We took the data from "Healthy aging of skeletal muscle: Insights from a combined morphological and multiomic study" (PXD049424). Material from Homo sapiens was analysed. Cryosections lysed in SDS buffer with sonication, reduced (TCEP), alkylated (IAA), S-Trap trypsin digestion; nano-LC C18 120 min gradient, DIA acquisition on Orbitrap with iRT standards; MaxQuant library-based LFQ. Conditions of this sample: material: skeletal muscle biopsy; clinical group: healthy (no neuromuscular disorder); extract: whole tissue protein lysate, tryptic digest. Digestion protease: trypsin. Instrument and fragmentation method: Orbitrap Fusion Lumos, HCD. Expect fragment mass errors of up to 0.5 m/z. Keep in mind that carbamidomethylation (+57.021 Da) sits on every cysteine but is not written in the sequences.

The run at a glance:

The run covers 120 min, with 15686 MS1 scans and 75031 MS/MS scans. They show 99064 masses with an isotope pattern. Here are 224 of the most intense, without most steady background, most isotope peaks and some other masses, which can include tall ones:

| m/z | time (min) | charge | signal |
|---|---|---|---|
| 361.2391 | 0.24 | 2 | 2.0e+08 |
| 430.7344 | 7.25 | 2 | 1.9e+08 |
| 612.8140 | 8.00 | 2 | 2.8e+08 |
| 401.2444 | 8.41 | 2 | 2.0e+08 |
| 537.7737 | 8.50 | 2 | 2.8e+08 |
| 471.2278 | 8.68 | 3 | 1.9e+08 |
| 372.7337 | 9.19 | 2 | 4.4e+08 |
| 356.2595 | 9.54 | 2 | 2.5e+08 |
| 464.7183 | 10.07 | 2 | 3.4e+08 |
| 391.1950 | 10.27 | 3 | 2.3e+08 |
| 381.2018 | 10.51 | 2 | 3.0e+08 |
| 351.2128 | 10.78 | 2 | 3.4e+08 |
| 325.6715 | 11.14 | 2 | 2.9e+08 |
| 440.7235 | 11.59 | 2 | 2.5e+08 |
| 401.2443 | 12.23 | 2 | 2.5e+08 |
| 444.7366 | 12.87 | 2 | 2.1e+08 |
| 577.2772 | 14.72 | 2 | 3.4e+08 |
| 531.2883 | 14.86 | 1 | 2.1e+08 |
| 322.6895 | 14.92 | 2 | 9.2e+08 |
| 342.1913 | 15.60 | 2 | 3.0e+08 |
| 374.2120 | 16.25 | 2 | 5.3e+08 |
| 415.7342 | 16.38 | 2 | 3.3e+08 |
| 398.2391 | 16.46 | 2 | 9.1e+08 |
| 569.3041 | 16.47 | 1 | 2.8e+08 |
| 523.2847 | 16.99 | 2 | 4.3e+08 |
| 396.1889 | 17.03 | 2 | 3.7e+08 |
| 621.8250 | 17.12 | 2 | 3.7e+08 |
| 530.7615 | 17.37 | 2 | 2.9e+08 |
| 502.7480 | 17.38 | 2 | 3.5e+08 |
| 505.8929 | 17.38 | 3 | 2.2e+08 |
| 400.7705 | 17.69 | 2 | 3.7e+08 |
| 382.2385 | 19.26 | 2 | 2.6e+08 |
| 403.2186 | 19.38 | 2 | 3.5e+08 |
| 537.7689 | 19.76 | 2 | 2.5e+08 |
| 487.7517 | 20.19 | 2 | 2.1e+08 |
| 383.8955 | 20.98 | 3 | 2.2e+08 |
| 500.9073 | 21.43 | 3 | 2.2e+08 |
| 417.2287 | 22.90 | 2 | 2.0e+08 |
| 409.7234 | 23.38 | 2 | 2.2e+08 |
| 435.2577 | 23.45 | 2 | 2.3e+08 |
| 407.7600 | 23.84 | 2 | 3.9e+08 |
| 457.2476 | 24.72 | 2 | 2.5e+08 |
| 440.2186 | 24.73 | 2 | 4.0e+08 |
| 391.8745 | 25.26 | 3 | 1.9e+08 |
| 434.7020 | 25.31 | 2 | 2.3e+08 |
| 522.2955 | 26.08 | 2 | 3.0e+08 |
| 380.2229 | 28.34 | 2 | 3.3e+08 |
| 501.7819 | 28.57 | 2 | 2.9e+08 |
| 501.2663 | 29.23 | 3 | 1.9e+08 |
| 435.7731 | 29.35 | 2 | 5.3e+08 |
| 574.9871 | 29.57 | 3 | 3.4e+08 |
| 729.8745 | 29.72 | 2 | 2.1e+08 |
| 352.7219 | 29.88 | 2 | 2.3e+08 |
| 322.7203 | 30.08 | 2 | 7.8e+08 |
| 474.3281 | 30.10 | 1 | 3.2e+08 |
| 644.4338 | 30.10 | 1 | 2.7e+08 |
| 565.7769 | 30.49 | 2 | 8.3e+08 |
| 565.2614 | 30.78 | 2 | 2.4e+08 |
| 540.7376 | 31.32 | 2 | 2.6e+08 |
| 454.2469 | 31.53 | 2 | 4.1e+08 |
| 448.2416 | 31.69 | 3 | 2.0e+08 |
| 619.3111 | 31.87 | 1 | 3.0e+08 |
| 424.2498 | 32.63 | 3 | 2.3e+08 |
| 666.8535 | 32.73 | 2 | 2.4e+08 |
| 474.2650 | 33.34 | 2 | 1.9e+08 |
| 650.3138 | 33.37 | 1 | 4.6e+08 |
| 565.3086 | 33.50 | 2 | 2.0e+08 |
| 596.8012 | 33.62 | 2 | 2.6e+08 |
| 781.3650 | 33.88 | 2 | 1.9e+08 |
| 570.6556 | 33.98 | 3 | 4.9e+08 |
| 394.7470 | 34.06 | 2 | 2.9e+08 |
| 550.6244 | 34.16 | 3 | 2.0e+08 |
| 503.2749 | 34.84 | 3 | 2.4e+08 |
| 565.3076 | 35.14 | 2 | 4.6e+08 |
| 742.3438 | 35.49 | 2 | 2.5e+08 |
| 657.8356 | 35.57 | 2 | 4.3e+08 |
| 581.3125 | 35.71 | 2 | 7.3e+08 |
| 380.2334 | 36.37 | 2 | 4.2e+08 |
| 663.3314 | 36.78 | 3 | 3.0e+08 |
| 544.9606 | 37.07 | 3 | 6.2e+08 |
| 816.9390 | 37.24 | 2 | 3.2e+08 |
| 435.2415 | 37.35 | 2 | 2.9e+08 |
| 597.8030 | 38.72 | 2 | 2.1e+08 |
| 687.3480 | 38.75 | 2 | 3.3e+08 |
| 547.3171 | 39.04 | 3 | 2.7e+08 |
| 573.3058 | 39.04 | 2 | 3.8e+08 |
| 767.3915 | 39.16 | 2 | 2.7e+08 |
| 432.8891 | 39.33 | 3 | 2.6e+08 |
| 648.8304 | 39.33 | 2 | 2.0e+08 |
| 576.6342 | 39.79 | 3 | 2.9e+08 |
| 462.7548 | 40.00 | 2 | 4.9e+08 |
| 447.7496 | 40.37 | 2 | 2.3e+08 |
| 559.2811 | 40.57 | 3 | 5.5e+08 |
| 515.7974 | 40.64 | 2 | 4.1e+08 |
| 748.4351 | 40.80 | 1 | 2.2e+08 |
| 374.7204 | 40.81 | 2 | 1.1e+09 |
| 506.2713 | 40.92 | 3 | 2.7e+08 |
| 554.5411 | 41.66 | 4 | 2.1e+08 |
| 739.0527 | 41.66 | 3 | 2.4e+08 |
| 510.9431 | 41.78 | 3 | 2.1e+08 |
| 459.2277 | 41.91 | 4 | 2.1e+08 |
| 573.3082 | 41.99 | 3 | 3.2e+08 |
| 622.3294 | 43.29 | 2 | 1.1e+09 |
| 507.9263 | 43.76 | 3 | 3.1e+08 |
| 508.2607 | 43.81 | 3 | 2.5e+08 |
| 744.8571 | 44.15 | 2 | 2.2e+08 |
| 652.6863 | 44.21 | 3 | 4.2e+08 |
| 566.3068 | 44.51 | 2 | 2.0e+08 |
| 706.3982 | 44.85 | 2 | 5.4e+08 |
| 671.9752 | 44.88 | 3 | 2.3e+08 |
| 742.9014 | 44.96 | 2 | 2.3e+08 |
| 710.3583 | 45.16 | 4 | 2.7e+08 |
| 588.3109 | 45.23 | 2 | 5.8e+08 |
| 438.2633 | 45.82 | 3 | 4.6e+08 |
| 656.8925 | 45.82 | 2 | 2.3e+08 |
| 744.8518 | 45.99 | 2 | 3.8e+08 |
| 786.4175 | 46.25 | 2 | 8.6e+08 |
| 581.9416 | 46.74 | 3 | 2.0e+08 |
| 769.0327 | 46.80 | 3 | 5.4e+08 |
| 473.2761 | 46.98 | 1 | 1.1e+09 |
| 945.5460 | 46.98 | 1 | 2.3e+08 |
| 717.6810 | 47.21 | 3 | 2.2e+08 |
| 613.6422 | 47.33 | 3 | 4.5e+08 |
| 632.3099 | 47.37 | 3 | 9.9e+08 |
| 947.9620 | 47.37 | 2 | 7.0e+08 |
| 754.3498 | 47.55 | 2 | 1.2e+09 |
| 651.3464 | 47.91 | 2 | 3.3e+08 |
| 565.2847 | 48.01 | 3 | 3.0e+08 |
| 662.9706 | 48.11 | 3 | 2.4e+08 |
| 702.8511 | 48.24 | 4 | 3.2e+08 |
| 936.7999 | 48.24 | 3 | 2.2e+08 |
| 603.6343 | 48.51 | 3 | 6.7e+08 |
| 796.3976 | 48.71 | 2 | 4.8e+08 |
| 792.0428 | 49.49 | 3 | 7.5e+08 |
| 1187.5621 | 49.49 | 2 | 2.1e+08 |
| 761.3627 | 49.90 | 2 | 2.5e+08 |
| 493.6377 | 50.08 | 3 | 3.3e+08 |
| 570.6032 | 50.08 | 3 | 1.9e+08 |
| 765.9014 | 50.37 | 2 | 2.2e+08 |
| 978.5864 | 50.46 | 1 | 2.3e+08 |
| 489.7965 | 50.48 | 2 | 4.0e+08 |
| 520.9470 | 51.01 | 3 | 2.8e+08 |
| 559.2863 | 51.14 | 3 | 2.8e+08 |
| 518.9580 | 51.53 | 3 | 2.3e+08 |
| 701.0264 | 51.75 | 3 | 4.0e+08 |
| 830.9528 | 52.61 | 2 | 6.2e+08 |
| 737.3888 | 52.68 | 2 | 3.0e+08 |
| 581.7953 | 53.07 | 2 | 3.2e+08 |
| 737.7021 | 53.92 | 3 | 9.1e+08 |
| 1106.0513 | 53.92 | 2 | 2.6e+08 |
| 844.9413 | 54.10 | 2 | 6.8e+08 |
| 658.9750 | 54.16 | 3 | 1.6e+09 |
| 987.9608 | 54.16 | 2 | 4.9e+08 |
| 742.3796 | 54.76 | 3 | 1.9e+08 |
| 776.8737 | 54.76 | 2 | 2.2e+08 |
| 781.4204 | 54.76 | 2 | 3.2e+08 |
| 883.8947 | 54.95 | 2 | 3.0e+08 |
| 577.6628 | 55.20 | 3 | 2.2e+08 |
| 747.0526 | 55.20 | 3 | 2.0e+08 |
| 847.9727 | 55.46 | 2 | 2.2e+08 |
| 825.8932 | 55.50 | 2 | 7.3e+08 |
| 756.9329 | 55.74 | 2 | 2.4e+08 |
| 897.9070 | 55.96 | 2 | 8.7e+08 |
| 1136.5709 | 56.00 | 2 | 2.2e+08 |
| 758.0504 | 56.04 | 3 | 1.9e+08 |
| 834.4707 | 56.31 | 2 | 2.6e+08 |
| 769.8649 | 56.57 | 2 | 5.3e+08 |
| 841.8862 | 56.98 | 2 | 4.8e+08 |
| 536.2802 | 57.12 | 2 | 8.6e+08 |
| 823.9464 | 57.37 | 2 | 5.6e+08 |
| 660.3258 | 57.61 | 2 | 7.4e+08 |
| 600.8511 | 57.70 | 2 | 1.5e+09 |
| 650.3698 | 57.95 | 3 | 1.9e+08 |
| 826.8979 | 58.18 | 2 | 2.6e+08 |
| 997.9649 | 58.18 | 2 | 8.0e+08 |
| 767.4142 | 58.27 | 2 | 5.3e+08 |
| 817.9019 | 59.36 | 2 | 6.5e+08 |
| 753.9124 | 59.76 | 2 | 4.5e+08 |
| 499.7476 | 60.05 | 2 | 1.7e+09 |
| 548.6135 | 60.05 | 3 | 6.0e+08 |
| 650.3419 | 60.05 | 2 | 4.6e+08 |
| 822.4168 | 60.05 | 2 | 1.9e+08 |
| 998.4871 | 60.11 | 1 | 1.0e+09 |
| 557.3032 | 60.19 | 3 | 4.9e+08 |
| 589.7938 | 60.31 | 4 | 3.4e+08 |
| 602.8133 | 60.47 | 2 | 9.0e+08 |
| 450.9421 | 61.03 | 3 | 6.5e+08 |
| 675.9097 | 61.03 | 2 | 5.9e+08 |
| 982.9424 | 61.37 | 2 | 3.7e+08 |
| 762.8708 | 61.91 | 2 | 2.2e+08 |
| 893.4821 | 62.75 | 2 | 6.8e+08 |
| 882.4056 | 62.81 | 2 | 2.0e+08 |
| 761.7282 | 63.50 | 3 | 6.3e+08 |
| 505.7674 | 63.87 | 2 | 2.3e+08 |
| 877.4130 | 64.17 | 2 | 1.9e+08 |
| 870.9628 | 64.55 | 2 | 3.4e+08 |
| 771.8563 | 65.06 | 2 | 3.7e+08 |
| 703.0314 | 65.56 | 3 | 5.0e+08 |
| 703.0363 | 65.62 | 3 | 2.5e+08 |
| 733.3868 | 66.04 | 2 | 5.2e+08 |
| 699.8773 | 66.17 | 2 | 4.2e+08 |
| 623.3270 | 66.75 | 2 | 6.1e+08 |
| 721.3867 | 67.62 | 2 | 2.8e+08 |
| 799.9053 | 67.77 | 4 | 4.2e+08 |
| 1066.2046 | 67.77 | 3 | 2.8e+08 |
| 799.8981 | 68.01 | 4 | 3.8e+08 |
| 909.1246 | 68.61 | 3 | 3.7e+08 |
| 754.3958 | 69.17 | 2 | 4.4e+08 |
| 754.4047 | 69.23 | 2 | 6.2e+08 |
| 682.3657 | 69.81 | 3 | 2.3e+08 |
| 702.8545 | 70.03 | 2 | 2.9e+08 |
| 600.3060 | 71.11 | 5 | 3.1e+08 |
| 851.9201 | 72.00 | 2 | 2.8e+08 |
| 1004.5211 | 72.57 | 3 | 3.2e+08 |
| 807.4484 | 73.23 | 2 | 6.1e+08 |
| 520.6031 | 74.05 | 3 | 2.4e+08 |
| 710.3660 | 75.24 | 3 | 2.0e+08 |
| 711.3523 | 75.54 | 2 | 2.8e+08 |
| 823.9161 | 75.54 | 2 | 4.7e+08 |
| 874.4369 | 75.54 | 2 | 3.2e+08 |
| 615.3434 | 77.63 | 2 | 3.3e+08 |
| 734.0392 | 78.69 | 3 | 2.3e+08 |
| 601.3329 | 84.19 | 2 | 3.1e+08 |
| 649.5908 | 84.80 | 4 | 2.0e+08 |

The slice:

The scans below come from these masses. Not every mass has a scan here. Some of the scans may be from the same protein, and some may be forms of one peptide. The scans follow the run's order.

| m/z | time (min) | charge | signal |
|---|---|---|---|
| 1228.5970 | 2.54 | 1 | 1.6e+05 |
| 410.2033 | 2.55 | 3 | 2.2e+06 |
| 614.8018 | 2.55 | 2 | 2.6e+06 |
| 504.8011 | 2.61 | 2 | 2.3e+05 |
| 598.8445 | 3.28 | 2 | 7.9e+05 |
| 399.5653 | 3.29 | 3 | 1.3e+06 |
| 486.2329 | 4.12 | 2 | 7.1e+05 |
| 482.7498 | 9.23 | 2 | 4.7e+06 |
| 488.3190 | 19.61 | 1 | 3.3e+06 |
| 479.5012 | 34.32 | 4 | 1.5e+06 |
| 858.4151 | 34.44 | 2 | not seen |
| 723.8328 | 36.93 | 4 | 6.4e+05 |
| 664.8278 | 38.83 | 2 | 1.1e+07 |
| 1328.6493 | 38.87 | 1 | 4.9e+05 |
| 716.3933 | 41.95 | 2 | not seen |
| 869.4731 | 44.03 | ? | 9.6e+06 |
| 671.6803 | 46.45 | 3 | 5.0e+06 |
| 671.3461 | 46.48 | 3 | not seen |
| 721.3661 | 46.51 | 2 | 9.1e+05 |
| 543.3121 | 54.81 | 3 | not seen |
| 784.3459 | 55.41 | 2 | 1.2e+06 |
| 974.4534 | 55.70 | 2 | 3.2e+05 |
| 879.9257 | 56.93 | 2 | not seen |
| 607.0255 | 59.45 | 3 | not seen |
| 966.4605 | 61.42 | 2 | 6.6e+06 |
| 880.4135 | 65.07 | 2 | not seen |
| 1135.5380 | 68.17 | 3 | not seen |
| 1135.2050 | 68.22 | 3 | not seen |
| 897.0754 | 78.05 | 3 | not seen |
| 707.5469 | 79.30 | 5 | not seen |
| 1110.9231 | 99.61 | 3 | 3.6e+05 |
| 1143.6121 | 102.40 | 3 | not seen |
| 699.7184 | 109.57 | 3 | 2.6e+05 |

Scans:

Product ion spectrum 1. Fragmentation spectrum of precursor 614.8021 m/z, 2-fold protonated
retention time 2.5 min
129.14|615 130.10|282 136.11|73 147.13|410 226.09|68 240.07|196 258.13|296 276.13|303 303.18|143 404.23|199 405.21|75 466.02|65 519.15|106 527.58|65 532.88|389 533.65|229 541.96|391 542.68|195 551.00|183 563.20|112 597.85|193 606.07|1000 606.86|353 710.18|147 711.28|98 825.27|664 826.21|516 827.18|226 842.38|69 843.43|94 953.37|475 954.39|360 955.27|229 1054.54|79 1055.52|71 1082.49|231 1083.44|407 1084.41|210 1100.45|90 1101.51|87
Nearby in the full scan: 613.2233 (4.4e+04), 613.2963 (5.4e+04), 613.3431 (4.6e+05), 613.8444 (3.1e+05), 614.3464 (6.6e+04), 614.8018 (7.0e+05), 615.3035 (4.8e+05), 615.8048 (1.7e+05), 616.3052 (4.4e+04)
Peptide matches: {"YRENFDKEK": 0.99}
From: Nebulin (NEB, P20929)
Peak assignments: 129.14: y1-H2O, 147.13: y1, 258.13: y2-H2O, 276.13: y2, 303.18: b2-NH3, 404.23: y3, 405.21: y3 isotope, 519.15: y4, 541.96: b8^2, 563.20: b4, 606.07: precursor-H2O^2, 710.18: b5, 825.27: b6, 953.37: b7, 954.39: b7 isotope, 1054.54: a8, 1082.49: b8

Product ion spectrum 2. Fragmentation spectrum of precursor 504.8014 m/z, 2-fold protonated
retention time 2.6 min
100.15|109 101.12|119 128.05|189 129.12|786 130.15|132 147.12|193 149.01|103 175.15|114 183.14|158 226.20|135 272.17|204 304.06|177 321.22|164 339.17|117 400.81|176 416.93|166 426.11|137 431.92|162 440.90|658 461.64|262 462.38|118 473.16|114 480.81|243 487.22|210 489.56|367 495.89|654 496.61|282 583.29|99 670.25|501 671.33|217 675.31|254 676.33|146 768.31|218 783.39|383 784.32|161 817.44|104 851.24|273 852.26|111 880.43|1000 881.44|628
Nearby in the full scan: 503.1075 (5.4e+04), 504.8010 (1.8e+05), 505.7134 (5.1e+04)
Peptide matches: {"KPISSIHAR": 0.99}
From: Cardiomyopathy-associated protein 5 (CMYA5, Q8N3K9)
Peak assignments: 101.12: a1, 175.15: y1, 226.20: b2, 321.22: b3-H2O, 339.17: b3, 426.11: b4, 440.90: y8^2, 495.89: precursor-H2O^2, 583.29: y5, 670.25: y6, 671.33: y6 isotope, 783.39: y7, 784.32: y7 isotope, 817.44: b8-NH3, 880.43: y8, 881.44: y8 isotope

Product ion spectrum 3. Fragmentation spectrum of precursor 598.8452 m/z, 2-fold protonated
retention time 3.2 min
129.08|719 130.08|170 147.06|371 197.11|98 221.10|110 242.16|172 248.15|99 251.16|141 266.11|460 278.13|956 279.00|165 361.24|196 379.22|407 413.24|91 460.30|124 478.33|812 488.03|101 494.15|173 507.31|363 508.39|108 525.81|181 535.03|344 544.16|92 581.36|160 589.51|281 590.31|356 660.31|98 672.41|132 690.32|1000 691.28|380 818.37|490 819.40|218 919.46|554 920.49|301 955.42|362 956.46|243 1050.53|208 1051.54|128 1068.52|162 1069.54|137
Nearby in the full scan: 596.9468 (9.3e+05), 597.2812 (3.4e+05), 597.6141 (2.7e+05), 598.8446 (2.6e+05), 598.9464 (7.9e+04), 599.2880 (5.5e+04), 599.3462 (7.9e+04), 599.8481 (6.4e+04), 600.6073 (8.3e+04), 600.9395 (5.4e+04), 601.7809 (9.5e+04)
Peptide matches: {"KLHKPVTDMK": 0.99}
From: Nebulin (NEB, P20929)
Peak assignments: 129.08: y1-H2O, 147.06: y1, 242.16: b2, 278.13: y2, 361.24: b3-H2O, 379.22: b3, 460.30: b8^2, 478.33: y8^2, 494.15: y4, 507.31: b4, 508.39: b4 isotope, 525.81: b9^2 or y9-H2O^2, 535.03: y9^2, 690.32: y6, 691.28: y6 isotope, 818.37: y7, 819.40: y7 isotope, 919.46: b8, 920.49: b8 isotope, 955.42: y8, 956.46: y8 isotope, 1050.53: b9, 1068.52: y9, 1069.54: y9 isotope

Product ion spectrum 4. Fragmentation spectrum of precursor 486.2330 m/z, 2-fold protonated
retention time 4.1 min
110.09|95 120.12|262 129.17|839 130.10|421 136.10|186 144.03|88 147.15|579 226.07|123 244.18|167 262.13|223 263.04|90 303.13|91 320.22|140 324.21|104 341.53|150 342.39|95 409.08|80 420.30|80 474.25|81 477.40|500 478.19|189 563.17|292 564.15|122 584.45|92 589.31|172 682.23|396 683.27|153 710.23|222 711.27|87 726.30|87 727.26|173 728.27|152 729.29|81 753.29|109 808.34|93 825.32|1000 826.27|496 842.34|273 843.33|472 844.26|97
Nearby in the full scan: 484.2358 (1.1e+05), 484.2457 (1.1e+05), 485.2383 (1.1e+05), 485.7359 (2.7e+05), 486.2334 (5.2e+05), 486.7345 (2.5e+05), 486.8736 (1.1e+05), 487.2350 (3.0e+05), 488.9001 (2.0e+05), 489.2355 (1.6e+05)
Relative to scan 1, the neutral mass is about 257.14 Da lighter. The peaks in common include that scan's b4, b5, b6 and y1. Moved by the same mass: that scan's y4 to 262.13 (y2 here).
Peptide matches: {"YRENFDK": 0.99}
From: Nebulin (NEB, P20929)
Peak assignments: 120.12: Imm-F, 129.17: y1-H2O, 147.15: y1, 244.18: y2-H2O, 262.13: y2, 303.13: b2-NH3, 320.22: b2, 409.08: y3, 477.40: precursor-H2O^2, 563.17: b4, 564.15: b4 isotope, 710.23: b5, 711.27: b5 isotope, 808.34: y6, 825.32: b6, 826.27: b6 isotope

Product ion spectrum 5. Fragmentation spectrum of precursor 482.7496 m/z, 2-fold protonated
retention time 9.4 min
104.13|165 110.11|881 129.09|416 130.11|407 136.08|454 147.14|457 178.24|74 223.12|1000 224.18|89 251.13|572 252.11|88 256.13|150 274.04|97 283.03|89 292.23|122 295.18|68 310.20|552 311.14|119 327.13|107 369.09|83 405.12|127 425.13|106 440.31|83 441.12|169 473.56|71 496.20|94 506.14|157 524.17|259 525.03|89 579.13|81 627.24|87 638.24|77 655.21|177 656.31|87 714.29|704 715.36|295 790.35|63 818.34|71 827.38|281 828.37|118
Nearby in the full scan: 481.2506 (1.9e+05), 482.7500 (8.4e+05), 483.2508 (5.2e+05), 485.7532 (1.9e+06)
Peptide matches: {"HISSVMYK": 0.99}
From: Nebulin (NEB, P20929)
Peak assignments: 104.13: Imm-M, 129.09: y1-H2O, 136.08: Imm-Y, 147.14: y1, 223.12: a2, 251.13: b2, 310.20: y2 or a3, 425.13: b4, 441.12: y3, 473.56: precursor-H2O^2, 496.20: a5, 506.14: b5-H2O, 524.17: b5, 525.03: b5 isotope, 627.24: y5, 638.24: b6-NH3, 655.21: b6, 656.31: b6 isotope, 714.29: y6, 715.36: y6 isotope, 790.35: a7, 818.34: b7, 827.38: y7, 828.37: y7 isotope

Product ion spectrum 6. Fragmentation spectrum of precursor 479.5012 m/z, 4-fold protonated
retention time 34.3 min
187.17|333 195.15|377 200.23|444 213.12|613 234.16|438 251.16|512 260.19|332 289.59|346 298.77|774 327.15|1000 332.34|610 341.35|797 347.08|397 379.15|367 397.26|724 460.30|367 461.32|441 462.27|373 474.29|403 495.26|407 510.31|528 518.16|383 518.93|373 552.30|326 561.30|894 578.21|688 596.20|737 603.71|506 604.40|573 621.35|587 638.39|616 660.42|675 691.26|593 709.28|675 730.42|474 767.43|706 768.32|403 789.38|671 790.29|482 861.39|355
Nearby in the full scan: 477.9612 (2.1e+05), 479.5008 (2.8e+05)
Peptide matches: {"GHYHTIPDNLEQLHLK": 0.99}
From: Nebulin (NEB, P20929)
Peak assignments: 195.15: b2, 260.19: y2, 298.77: b5^2, 397.26: y3, 461.32: b8^2, 495.26: b4, 510.31: y4, 518.16: b9^2, 596.20: b5, 603.71: y10^2, 638.39: y5, 660.42: y11^2, 709.28: b6, 767.43: y6, 768.32: y6 isotope, 861.39: y14^2

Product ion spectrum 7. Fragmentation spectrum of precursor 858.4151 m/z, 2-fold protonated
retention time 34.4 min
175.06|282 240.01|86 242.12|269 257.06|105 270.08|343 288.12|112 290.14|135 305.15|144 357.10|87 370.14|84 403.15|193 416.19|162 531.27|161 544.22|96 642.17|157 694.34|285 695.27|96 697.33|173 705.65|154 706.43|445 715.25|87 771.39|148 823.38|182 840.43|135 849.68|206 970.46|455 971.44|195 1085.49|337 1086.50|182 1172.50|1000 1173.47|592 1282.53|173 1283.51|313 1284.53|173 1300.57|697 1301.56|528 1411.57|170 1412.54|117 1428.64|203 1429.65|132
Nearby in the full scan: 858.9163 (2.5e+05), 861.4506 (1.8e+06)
Peptide matches: {"SSLQQSDFEYKLDR": 0.99}
From: Nebulin (NEB, P20929)
Peak assignments: 175.06: b2 or y1, 270.08: b3-H2O, 288.12: b3, 290.14: y2, 403.15: y3, 416.19: b4, 531.27: y4, 544.22: b5, 694.34: y5, 695.27: y5 isotope, 715.25: y11^2, 771.39: y12^2 or b13^2, 823.38: y6, 849.68: precursor-H2O^2, 970.46: y7, 971.44: y7 isotope, 1085.49: y8, 1086.50: y8 isotope, 1172.50: y9, 1173.47: y9 isotope, 1282.53: y10-H2O, 1283.51: y10-NH3, 1284.53: y10-NH3 isotope, 1300.57: y10, 1301.56: y10 isotope, 1411.57: y11-NH3, 1412.54: y11-NH3 isotope, 1428.64: y11, 1429.65: y11 isotope

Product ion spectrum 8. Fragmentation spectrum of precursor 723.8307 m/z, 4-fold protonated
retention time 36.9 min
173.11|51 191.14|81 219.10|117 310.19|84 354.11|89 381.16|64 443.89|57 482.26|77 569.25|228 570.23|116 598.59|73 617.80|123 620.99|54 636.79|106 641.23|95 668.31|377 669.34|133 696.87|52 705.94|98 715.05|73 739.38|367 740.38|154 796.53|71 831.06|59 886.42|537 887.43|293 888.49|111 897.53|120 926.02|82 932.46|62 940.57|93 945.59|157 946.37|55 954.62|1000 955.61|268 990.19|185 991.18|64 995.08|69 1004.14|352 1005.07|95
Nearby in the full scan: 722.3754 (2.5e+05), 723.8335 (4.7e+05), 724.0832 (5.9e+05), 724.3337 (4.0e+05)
Peptide matches: {"SEHSEAPDHHLSTYSDGGVFAVSTAYK": 0.99}
From: Nebulin (NEB, P20929)
Peak assignments: 191.14: y3^2, 310.19: y2, 354.11: b3, 381.16: y3, 443.89: y8^2, 482.26: y4, 569.25: y5, 617.80: b17^3, 620.99: b11^2, 636.79: b18^3, 641.23: b6, 668.31: y6, 669.34: y6 isotope, 705.94: b13-H2O^2, 715.05: b13^2, 739.38: y7, 740.38: y7 isotope, 796.53: b14^2, 831.06: b15-H2O^2, 886.42: y8, 887.43: y8 isotope, 897.53: b16^2, 926.02: b17^2, 945.59: b18-H2O^2, 954.62: b18^2, 995.08: b19-H2O^2, 1004.14: b19^2

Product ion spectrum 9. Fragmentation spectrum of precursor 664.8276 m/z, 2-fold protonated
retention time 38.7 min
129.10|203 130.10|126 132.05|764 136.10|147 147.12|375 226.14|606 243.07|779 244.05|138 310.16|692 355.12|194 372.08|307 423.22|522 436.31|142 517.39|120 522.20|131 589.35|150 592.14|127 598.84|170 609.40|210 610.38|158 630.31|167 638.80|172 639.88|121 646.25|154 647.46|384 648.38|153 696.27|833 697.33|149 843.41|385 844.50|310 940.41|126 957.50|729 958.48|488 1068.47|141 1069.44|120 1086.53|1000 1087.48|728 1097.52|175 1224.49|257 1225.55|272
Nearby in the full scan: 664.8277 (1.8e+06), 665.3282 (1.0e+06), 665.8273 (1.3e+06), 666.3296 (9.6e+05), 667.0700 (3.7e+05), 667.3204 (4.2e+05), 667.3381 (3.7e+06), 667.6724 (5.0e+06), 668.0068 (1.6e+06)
Peptide matches: {"NQENFSSVLYK": 0.99}
From: Nebulin (NEB, P20929)
Peak assignments: 129.10: y1-H2O, 136.10: Imm-Y, 147.12: y1, 226.14: b2-NH3, 243.07: b2, 310.16: y2, 355.12: b3-NH3, 372.08: b3, 423.22: y3, 522.20: y4, 598.84: y10-H2O^2, 609.40: y5, 696.27: y6, 697.33: y6 isotope, 843.41: y7, 940.41: y8-NH3, 957.50: y8, 958.48: y8 isotope, 1068.47: y9-H2O, 1069.44: y9-H2O isotope, 1086.53: y9, 1087.48: y9 isotope

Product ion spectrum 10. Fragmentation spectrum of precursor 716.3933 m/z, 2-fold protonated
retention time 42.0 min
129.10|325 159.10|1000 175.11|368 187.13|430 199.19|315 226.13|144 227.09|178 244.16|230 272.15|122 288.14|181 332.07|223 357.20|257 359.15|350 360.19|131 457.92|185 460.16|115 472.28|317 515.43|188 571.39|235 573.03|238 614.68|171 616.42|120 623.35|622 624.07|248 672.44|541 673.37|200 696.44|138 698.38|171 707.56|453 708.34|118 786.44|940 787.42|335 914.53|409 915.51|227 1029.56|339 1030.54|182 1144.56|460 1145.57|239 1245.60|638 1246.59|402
Peptide matches: {"SVTDDKNTVLALR": 0.99}
From: Nebulin (NEB, P20929)
Peak assignments: 159.10: a2, 175.11: y1, 187.13: b2, 288.14: b3 or y2, 359.15: y3, 457.92: y8^2, 472.28: y4, 515.43: y9^2, 571.39: y5, 573.03: y10^2 or b11^2, 623.35: y11^2, 672.44: y6, 673.37: y6 isotope, 707.56: precursor-H2O^2, 786.44: y7, 787.42: y7 isotope, 914.53: y8, 915.51: y8 isotope, 1029.56: y9, 1030.54: y9 isotope, 1144.56: y10, 1145.57: y10 isotope, 1245.60: y11, 1246.59: y11 isotope

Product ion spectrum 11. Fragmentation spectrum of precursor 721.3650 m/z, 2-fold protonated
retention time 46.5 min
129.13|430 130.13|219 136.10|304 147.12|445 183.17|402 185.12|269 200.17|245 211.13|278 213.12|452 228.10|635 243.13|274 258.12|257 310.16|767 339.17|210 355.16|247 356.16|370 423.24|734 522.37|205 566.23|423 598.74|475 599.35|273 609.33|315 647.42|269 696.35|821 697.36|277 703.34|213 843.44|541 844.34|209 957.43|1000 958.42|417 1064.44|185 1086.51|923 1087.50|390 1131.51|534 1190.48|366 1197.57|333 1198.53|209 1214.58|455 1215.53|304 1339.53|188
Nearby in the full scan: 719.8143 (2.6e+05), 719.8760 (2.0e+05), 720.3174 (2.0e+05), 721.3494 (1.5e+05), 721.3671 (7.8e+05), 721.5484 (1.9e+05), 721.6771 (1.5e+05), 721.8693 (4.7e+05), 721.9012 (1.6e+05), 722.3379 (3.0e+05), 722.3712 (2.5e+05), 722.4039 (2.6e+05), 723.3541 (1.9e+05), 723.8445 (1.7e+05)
Relative to scan 9, the neutral mass is about 113.07 Da heavier. Recurring here: that scan's y2, y3, y4, y5, y6, y7, y8 and y9. Moved by the same mass: scan 9's b2 to 356.16 (b3 here).
Peptide matches: {"LNQENFSSVLYK": 0.90}
From: Nebulin (NEB, P20929)
Peak assignments: 129.13: y1-H2O, 136.10: Imm-Y, 147.12: y1, 200.17: a2, 211.13: b2-NH3, 228.10: b2, 310.16: y2, 339.17: b3-NH3, 356.16: b3, 423.24: y3, 522.37: y4, 599.35: b5, 609.33: y5, 696.35: y6, 697.36: y6 isotope, 843.44: y7, 844.34: y7 isotope, 957.43: y8, 958.42: y8 isotope, 1086.51: y9, 1087.50: y9 isotope, 1214.58: y10, 1215.53: y10 isotope

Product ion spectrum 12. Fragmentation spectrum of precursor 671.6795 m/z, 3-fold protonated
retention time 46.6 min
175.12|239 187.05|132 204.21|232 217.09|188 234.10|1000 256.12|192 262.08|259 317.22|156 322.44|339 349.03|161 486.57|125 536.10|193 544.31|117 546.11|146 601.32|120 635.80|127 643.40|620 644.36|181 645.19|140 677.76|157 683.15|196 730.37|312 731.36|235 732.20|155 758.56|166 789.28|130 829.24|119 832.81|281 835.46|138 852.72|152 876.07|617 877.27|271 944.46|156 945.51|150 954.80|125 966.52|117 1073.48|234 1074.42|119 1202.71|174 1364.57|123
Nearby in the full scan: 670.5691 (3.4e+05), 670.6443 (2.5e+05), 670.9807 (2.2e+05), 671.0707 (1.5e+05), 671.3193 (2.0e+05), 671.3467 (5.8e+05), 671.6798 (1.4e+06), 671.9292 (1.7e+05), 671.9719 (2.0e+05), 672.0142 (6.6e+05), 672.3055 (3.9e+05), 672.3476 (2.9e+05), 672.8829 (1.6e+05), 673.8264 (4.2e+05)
Peptide matches: {"NFSSVLYKEDVSPGTAIGK at M+1": 0.40}
From: Nebulin (NEB, P20929), if the peptide is right
Peak assignments: 175.12: b3^2, 187.05: y2-NH3, 204.21: y2, 234.10: a2, 262.08: b2, 317.22: y3, 322.44: y7^2, 349.03: b3, 601.32: y12^2, 643.40: y7, 644.36: y7 isotope, 683.15: y13^2, 730.37: y8, 789.28: y15^2, 832.81: y16^2, 876.07: y17^2, 944.46: y10, 1073.48: y11, 1074.42: y11 isotope, 1364.57: y13

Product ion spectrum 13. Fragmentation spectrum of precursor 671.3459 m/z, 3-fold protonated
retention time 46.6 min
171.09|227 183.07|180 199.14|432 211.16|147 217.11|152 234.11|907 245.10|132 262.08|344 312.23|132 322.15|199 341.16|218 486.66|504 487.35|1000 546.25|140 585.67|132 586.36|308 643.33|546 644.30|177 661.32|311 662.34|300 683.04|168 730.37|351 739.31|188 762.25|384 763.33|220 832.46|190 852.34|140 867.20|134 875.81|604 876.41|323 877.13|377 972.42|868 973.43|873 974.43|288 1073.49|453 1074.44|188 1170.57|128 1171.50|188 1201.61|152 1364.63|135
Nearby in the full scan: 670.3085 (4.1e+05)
Peptide matches: {"NFSSVLYKEDVSPGTAIGK": 0.90}
From: Nebulin (NEB, P20929)
Peak assignments: 234.11: a2, 245.10: b2-NH3 or y5^2, 262.08: b2, 322.15: y7^2, 546.25: y6, 643.33: y7, 644.30: y7 isotope, 683.04: y13^2, 730.37: y8, 739.31: y14^2, 762.25: b14^2, 832.46: y16^2, 867.20: y17-H2O^2, 875.81: y17^2, 1073.49: y11, 1074.44: y11 isotope, 1201.61: y12, 1364.63: y13

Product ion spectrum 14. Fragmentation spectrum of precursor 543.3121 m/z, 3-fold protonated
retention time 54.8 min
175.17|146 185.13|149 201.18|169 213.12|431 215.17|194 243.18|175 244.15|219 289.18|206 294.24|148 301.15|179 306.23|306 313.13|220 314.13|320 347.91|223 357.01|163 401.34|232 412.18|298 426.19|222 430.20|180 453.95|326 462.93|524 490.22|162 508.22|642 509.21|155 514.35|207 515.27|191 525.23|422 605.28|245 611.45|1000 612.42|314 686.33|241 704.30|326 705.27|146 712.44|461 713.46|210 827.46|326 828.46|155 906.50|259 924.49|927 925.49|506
Peptide matches: {"DKYTPVPDTPILIR": 0.90}
From: Nebulin (NEB, P20929)
Peak assignments: 175.17: y1, 201.18: y3^2, 244.15: b2, 306.23: y5^2, 357.01: y6^2, 401.34: y3 or b7^2, 462.93: y8^2, 490.22: b4-H2O, 508.22: b4, 514.35: y4, 605.28: b5, 611.45: y5, 612.42: y5 isotope, 686.33: b6-H2O, 704.30: b6, 705.27: b6 isotope, 712.44: y6, 713.46: y6 isotope, 827.46: y7, 828.46: y7 isotope, 906.50: y8-H2O, 924.49: y8, 925.49: y8 isotope

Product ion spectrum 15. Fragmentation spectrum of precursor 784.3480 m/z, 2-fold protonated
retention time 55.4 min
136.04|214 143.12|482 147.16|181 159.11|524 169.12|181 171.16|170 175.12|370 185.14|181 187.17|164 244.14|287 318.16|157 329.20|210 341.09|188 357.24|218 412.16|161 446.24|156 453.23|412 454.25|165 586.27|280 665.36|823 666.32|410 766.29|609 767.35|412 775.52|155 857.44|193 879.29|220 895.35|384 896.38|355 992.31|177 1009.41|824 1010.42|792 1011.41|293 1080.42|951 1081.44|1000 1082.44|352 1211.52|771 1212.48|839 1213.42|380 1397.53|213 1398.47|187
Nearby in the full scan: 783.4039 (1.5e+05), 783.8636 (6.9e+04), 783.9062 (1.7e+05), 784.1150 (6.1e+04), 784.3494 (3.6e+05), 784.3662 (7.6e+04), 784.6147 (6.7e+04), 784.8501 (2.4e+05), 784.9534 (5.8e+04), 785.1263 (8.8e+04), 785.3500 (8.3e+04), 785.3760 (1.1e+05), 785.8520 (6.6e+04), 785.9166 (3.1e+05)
Peptide matches: {"GLN[Deamidated]AMANETPDFMR": 0.85}
From: Nebulin (NEB, P20929)
Peak assignments: 143.12: a2, 171.16: b2, 175.12: y1, 329.20: a4, 357.24: b4, 453.23: y3, 454.25: y3 isotope, 665.36: y5, 666.32: y5 isotope, 766.29: y6, 775.52: precursor-H2O^2, 895.35: y7, 992.31: y8-NH3, 1009.41: y8, 1080.42: y9, 1211.52: y10, 1397.53: y12, 1398.47: y12 isotope

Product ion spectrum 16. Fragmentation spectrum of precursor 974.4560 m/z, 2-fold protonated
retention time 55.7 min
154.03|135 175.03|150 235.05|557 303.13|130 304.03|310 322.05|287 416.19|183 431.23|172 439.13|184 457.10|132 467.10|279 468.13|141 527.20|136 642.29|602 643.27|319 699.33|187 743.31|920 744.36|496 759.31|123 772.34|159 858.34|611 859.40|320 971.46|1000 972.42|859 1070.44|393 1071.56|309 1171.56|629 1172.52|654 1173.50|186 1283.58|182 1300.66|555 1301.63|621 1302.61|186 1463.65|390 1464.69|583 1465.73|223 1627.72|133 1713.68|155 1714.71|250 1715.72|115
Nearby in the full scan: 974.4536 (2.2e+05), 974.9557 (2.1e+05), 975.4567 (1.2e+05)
Peptide matches: {"SM[Oxidation]SYYETVLDTPEIQR": 0.99}
From: Nebulin (NEB, P20929)
Peak assignments: 175.03: y1, 235.05: b2, 303.13: y2, 304.03: b3-H2O, 322.05: b3, 416.19: y3, 457.10: a4, 467.10: b4-H2O, 527.20: y4-H2O, 642.29: y5, 643.27: y5 isotope, 743.31: y6, 744.36: y6 isotope, 759.31: b6-H2O, 858.34: y7, 859.40: y7 isotope, 971.46: y8, 1070.44: y9, 1071.56: y9 isotope, 1171.56: y10, 1283.58: y11-NH3, 1300.66: y11, 1463.65: y12, 1627.72: b14-H2O, 1713.68: y14

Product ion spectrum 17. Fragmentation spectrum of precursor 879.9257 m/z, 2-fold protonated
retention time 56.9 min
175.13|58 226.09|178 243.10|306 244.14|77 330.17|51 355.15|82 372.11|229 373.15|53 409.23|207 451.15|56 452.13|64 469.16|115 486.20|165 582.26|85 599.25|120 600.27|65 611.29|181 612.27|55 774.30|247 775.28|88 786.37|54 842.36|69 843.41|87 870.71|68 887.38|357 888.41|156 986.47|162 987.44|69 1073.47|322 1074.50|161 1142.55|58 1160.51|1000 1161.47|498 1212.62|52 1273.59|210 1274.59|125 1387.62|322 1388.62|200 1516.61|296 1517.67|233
Peptide matches: {"NQENISSVLYSDSFR": 0.90}
From: Nebulin (NEB, P20929)
Peak assignments: 175.13: y1, 226.09: b2-NH3, 243.10: b2, 355.15: b3-NH3, 372.11: b3, 373.15: b3 isotope, 409.23: y3, 469.16: b4-NH3, 486.20: b4, 582.26: b5-NH3, 599.25: b5, 611.29: y5, 612.27: y5 isotope, 774.30: y6, 775.28: y6 isotope, 887.38: y7, 888.41: y7 isotope, 986.47: y8, 987.44: y8 isotope, 1073.47: y9, 1074.50: y9 isotope, 1142.55: y10-H2O, 1160.51: y10, 1161.47: y10 isotope, 1273.59: y11, 1274.59: y11 isotope, 1387.62: y12, 1388.62: y12 isotope, 1516.61: y13, 1517.67: y13 isotope

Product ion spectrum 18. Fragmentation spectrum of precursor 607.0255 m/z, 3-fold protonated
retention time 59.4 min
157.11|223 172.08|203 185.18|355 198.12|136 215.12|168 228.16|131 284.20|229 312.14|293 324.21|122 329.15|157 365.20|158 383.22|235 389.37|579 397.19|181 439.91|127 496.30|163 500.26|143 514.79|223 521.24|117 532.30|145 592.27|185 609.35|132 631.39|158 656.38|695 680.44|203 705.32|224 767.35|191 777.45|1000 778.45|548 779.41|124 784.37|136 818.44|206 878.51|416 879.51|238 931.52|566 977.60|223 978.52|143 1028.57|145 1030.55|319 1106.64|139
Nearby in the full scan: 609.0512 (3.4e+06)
Peptide matches: {"GRNLTGLEVTPALLHVK at M+1": 0.98}
From: Nebulin (NEB, P20929)
Peak assignments: 228.16: y2-H2O, 365.20: y3-H2O, 383.22: y3, 389.37: y7^2, 439.91: y8^2, 496.30: y4, 521.24: b10^2, 592.27: y5-NH3, 609.35: y5, 680.44: y6, 777.45: y7, 778.45: y7 isotope, 878.51: y8, 879.51: y8 isotope, 977.60: y9, 978.52: y9 isotope, 1106.64: y10

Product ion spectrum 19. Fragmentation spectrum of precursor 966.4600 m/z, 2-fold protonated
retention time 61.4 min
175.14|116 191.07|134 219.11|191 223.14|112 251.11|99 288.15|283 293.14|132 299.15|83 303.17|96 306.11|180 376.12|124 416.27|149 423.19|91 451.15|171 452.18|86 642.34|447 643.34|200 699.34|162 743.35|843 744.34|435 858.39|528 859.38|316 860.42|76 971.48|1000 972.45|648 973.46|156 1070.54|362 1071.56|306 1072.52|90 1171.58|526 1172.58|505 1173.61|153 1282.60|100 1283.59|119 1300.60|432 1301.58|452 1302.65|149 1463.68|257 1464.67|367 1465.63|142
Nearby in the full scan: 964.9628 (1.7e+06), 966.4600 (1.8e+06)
Against scan 16, the neutral mass is about 15.99 Da lighter. Shared peaks include that scan's y5, y6, y7, y8, y9, y10, y11 and y12. Moved by the same mass: that scan's b2 to 219.11, b3 to 306.11.
Peptide matches: {"SMSYYETVLDTPEIQR": 0.99}
From: Nebulin (NEB, P20929)
Peak assignments: 175.14: y1, 191.07: a2, 219.11: b2, 288.15: b3-H2O, 303.17: y2, 306.11: b3, 416.27: y3, 451.15: b4-H2O, 642.34: y5, 643.34: y5 isotope, 743.35: y6, 744.34: y6 isotope, 858.39: y7, 859.38: y7 isotope, 971.48: y8, 972.45: y8 isotope, 1070.54: y9, 1071.56: y9 isotope, 1171.58: y10, 1282.60: y11-H2O, 1283.59: y11-NH3, 1300.60: y11, 1463.68: y12

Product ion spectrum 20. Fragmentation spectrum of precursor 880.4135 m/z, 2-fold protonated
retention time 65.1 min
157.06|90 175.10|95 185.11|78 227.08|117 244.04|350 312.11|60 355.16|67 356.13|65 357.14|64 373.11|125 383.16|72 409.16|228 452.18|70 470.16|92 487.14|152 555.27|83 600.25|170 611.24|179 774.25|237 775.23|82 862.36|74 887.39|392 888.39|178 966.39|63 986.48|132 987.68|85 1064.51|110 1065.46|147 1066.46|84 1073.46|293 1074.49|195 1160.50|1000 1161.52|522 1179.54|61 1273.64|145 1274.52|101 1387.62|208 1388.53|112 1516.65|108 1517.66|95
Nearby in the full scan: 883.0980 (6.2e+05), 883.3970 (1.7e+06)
Against scan 17, the neutral mass is about 0.98 Da heavier. Recurring here: that scan's y3, y5, y7, y9, y10, y11, y12 and y13.
Peptide matches: {"NQ[Deamidated]ENISSVLYSDSFR": 0.65, "N[Deamidated]QENISSVLYSDSFR": 0.30}
The peaks do not settle the modification site.
From: Nebulin (NEB, P20929)
Peak assignments for the leading candidate: 157.06: y1-H2O, 175.10: y1, 227.08: b2-NH3, 244.04: b2, 355.16: b3-H2O, 373.11: b3, 409.16: y3, 470.16: b4-NH3, 487.14: b4, 600.25: b5, 611.24: y5, 774.25: b7 or y6, 887.39: y7, 888.39: y7 isotope, 986.48: y8 or b9, 1073.46: y9, 1074.49: y9 isotope, 1160.50: y10, 1161.52: y10 isotope, 1273.64: y11, 1274.52: y11 isotope, 1387.62: y12, 1388.53: y12 isotope, 1516.65: y13, 1517.66: y13 isotope

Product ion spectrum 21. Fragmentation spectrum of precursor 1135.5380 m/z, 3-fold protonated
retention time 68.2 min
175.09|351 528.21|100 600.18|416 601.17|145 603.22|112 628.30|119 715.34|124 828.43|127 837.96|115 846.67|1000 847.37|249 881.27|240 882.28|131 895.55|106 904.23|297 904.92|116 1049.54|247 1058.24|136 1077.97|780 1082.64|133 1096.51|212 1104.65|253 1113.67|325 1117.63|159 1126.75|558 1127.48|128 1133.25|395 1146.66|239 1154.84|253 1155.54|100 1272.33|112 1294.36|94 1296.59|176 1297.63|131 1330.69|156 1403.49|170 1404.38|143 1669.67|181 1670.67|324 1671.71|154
Peptide matches: {"TNPGSVFDYDPAEDN[Deamidated]IQSRSLHMINVQAQR at M+1": 0.35, "TN[Deamidated]PGSVFDYDPAEDNIQSRSLHMINVQAQR at M+1": 0.15, "TNPGSVFDYDPAEDNIQ[Deamidated]SRSLHMINVQAQR at M+1": 0.10}
From: Nebulin (NEB, P20929), if the peptide is right
Peak assignments for the leading candidate: 175.09: y1, 528.21: a6, 715.34: y6, 828.43: y7, 1096.51: y9 or b10, 1154.84: y20^2 or b21^2, 1296.59: y11, 1297.63: y11 isotope

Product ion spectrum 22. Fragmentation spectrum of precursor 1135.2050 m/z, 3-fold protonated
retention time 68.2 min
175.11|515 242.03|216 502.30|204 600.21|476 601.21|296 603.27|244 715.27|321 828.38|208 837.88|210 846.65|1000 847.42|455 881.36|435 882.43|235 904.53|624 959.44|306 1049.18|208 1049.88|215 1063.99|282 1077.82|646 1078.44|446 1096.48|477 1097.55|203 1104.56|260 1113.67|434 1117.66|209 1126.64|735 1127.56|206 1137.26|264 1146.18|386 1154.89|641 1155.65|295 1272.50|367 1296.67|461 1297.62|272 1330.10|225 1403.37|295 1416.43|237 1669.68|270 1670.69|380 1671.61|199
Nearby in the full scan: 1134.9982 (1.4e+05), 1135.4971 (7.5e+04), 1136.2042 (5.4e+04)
Peptide matches: {"TNPGSVFDYDPAEDNIQSR[Deamidated]SLHMINVQAQR": 0.10, "TN[Deamidated]PGSVFDYDPAEDNIQSRSLHMINVQAQR": 0.10, "TNPGSVFDYDPAEDN[Deamidated]IQSRSLHMINVQAQR": 0.10, "TNPGSVFDYDPAEDNIQ[Deamidated]SRSLHMINVQAQR": 0.05}
The peaks do not settle the modification site.
From: Nebulin (NEB, P20929), if the peptide is right
Peak assignments for the leading candidate: 175.11: y1, 502.30: y4, 715.27: y6, 828.38: y7, 959.44: y8, 1078.44: y9-H2O or b10-H2O, 1096.48: y9 or b10, 1154.89: y20^2 or b21^2, 1296.67: y11, 1297.62: y11 isotope

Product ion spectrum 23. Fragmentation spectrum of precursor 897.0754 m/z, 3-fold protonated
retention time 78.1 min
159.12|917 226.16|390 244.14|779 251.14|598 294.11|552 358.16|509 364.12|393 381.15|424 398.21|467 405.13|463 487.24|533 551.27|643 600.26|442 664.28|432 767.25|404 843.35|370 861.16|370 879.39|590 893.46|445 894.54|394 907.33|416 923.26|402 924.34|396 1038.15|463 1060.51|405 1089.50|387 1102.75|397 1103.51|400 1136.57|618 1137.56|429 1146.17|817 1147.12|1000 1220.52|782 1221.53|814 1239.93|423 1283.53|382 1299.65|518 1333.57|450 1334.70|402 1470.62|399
Peptide matches: {"NPWSMDEN[Deamidated]LMHISYEAGILENPK": 0.40, "NPWSMDENLMHISYEAGILENPK at M+1": 0.20, "N[Deamidated]PWSMDENLMHISYEAGILENPK": 0.10}
From: Argininosuccinate synthase (ASS1, P00966), if the peptide is right
Peak assignments for the leading candidate: 159.12: Imm-W, 226.16: y2-H2O, 244.14: y2, 358.16: y3, 381.15: b3-NH3, 398.21: b3, 487.24: y4, 600.26: y5, 1103.51: y19^2, 1220.52: y11, 1239.93: y21^2, 1333.57: y12, 1334.70: y12 isotope, 1470.62: y13

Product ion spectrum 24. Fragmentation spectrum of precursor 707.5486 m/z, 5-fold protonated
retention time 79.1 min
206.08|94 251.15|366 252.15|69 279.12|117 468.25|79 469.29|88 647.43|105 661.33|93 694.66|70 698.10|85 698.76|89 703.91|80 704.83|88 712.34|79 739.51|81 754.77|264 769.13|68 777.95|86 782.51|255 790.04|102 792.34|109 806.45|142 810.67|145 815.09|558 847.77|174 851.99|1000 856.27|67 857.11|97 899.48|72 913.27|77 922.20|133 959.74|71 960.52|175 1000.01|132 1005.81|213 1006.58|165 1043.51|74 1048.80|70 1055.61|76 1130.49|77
Peptide matches: {"MFLQHGCNEILRPDMLTALYNSHMWSQIK": 0.90}
From: Nebulin (NEB, P20929)
Peak assignments: 251.15: a2, 279.12: b2, 647.43: y10^2, 661.33: y5, 739.51: y12^2, 790.04: y13^2 or b13-H2O^2, 792.34: y6, 806.45: y20^3, 847.77: b14-H2O^2 or b14-NH3^2, 922.20: b15^2, 1005.81: y25^3, 1055.61: b18-H2O^2, 1130.49: y9

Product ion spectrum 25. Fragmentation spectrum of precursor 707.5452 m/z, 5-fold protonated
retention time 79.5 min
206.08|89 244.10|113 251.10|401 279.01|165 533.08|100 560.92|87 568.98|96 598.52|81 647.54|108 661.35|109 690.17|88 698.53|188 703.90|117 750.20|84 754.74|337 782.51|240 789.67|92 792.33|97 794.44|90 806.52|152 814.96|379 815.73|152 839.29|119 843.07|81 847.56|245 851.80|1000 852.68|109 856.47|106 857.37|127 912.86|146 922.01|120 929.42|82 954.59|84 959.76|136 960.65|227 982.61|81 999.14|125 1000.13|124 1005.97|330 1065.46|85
Same precursor as scan 24 and at about the same time. The peaks in common include scan 24's b2, b15^2, y5, y6, y10^2, y20^3 and y25^3.
Peptide matches: {"MFLQHGCNEILRPDMLTALYNSHMWSQIK": 0.99}
From: Nebulin (NEB, P20929)
Peak assignments: 251.10: a2, 279.01: b2, 647.54: y10^2, 661.35: y5, 792.33: y6, 806.52: y20^3, 847.56: b14-H2O^2, 856.47: b14^2 or b7-H2O, 857.37: b7-NH3, 922.01: b15^2, 929.42: y7, 1005.97: y25^3

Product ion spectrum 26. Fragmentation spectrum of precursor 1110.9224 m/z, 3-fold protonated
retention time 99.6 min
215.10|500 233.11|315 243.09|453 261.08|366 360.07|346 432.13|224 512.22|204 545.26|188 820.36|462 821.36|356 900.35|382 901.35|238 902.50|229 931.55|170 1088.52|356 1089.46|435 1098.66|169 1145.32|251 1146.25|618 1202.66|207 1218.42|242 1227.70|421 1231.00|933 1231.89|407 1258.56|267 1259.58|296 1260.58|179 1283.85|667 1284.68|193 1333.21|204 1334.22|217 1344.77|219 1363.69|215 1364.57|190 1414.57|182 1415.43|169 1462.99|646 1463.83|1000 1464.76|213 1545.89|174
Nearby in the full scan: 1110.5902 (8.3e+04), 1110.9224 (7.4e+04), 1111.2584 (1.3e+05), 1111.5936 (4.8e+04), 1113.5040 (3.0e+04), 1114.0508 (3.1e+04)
Peptide matches: {"EIYPYVIQELRPTLN[Deamidated]ELGISTPEELGLDK": 0.25, "EIYPYVIQELRPTLNELGISTPEELGLDK at M+1": 0.05}
From: Cytochrome c oxidase subunit 5A, mitochondrial (COX5A, P20674), if the peptide is right
Peak assignments for the leading candidate: 215.10: a2, 243.09: b2, 432.13: y4, 545.26: y5, 900.35: y8, 901.35: y8 isotope, 1088.52: y10, 1089.46: y20-H2O^2, 1098.66: y20^2, 1258.56: y12, 1283.85: y23^2, 1333.21: y24^2, 1414.57: y25^2, 1462.99: y26^2

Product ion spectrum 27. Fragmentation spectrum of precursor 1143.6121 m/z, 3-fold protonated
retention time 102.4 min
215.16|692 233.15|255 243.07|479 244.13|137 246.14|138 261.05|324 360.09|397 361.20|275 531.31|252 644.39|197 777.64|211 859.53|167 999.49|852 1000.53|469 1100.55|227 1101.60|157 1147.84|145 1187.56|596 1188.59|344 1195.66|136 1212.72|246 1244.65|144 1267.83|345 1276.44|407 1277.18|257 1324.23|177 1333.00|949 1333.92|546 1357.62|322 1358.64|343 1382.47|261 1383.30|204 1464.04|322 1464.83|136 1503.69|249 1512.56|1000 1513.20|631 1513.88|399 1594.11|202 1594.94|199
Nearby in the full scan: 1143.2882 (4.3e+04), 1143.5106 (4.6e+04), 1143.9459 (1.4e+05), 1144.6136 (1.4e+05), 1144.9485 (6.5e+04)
Peptide matches: {"EIYPYVIQELRPTLNELGISTPEELGLDKV": 0.99}
From: Cytochrome c oxidase subunit 5A, mitochondrial (COX5A, P20674)
Peak assignments: 215.16: a2, 243.07: b2, 246.14: y2, 361.20: y3, 531.31: y5, 644.39: y6, 999.49: y9, 1000.53: y9 isotope, 1100.55: y10, 1101.60: y10 isotope, 1147.84: y21^2, 1187.56: y11, 1188.59: y11 isotope, 1276.44: y23^2, 1333.00: y24^2, 1357.62: y13, 1358.64: y13 isotope, 1382.47: y25^2, 1464.04: y26^2, 1503.69: y27-NH3^2 or y27-H2O^2, 1512.56: y27^2, 1594.11: y28^2

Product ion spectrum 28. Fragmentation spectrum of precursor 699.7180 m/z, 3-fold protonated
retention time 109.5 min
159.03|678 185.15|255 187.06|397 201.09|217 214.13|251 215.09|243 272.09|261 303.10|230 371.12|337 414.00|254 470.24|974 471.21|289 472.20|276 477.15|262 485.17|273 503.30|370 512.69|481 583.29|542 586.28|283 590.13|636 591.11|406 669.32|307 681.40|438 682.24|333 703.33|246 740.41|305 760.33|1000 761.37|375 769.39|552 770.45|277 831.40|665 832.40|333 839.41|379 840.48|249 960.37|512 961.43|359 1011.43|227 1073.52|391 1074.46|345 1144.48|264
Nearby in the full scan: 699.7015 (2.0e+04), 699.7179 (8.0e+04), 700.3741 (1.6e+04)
Peptide matches: {"AAAEAALAAVLALEAGLSAEQR at M+1": 0.90}
From: Carnosine synthase 1 (CARNS1, A5YM72)
Peak assignments: 214.13: b3, 303.10: y2, 477.15: b11^2, 485.17: b6, 503.30: y4, 512.69: b12^2, 590.13: y5, 669.32: b8, 703.33: y6, 740.41: b9, 760.33: y7, 761.37: y7 isotope, 831.40: y8, 832.40: y8 isotope, 839.41: b10, 840.48: b10 isotope, 960.37: y9, 961.43: y9 isotope, 1073.52: y10, 1144.48: y11

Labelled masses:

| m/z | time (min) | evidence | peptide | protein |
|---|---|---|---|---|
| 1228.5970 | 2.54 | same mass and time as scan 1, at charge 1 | YRENFDKEK | NEB |
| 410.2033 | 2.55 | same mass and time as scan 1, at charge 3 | YRENFDKEK | NEB |
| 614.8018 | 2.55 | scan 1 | YRENFDKEK | NEB |
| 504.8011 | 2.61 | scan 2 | KPISSIHAR | CMYA5 |
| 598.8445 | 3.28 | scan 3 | KLHKPVTDMK | NEB |
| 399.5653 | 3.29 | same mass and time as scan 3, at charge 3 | KLHKPVTDMK | NEB |
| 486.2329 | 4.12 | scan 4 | YRENFDK | NEB |
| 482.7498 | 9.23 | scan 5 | HISSVMYK | NEB |
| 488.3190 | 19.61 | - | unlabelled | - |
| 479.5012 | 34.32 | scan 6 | GHYHTIPDNLEQLHLK | NEB |
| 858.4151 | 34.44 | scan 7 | SSLQQSDFEYKLDR | NEB |
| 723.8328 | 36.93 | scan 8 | SEHSEAPDHHLSTYSDGGVFAVSTAYK | NEB |
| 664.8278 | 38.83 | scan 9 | NQENFSSVLYK | NEB |
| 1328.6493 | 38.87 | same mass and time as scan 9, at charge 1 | NQENFSSVLYK | NEB |
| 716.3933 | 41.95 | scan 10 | SVTDDKNTVLALR | NEB |
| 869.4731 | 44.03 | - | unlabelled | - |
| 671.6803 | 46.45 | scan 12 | NFSSVLYKEDVSPGTAIGK at M+1 (only a guess) | NEB, if the peptide is right |
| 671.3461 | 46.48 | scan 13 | NFSSVLYKEDVSPGTAIGK | NEB |
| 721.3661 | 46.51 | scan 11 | LNQENFSSVLYK | NEB |
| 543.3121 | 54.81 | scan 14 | DKYTPVPDTPILIR | NEB |
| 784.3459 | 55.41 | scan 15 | GLN[Deamidated]AMANETPDFMR | NEB |
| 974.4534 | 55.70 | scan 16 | SM[Oxidation]SYYETVLDTPEIQR | NEB |
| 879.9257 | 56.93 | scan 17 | NQENISSVLYSDSFR | NEB |
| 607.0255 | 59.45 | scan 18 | GRNLTGLEVTPALLHVK at M+1 | NEB |
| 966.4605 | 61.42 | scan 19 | SMSYYETVLDTPEIQR | NEB |
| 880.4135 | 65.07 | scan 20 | NQ[Deamidated]ENISSVLYSDSFR (site uncertain) | NEB |
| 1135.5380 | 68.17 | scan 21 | TNPGSVFDYDPAEDN[Deamidated]IQSRSLHMINVQAQR at M+1 (only a guess) | NEB, if the peptide is right |
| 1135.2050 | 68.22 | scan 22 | TNPGSVFDYDPAEDNIQSR[Deamidated]SLHMINVQAQR (only a guess) | NEB, if the peptide is right |
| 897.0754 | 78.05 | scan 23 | NPWSMDEN[Deamidated]LMHISYEAGILENPK (only a guess) | ASS1, if the peptide is right |
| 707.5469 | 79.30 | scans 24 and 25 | MFLQHGCNEILRPDMLTALYNSHMWSQIK | NEB |
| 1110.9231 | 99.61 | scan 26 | EIYPYVIQELRPTLN[Deamidated]ELGISTPEELGLDK (only a guess) | COX5A, if the peptide is right |
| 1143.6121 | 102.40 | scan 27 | EIYPYVIQELRPTLNELGISTPEELGLDKV | COX5A |
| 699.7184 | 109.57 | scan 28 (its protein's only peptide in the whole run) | AAAEAALAAVLALEAGLSAEQR at M+1 | CARNS1 (rests on one peptide) |

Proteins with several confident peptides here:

- Scans 1, 3, 4, 5, 6, 7, 8, 9, 10, 11, 13, 14, 15, 16, 17, 18, 19, 20, 24 and 25: 17 peptides of Nebulin (NEB, P20929). These scans cover residues 6941-6954, 7113-7141, 7274-7287, 7296-7308, 7496-7504, 7539-7548, 7577-7592, 7648-7664, 7724-7737, 7792-7807, 7849-7867, 7911-7918, 7939-7949, 8000-8011, 8249-8263 and 8409-8435 of its 8525 residues. Scans 12, 21 and 22 may belong here too.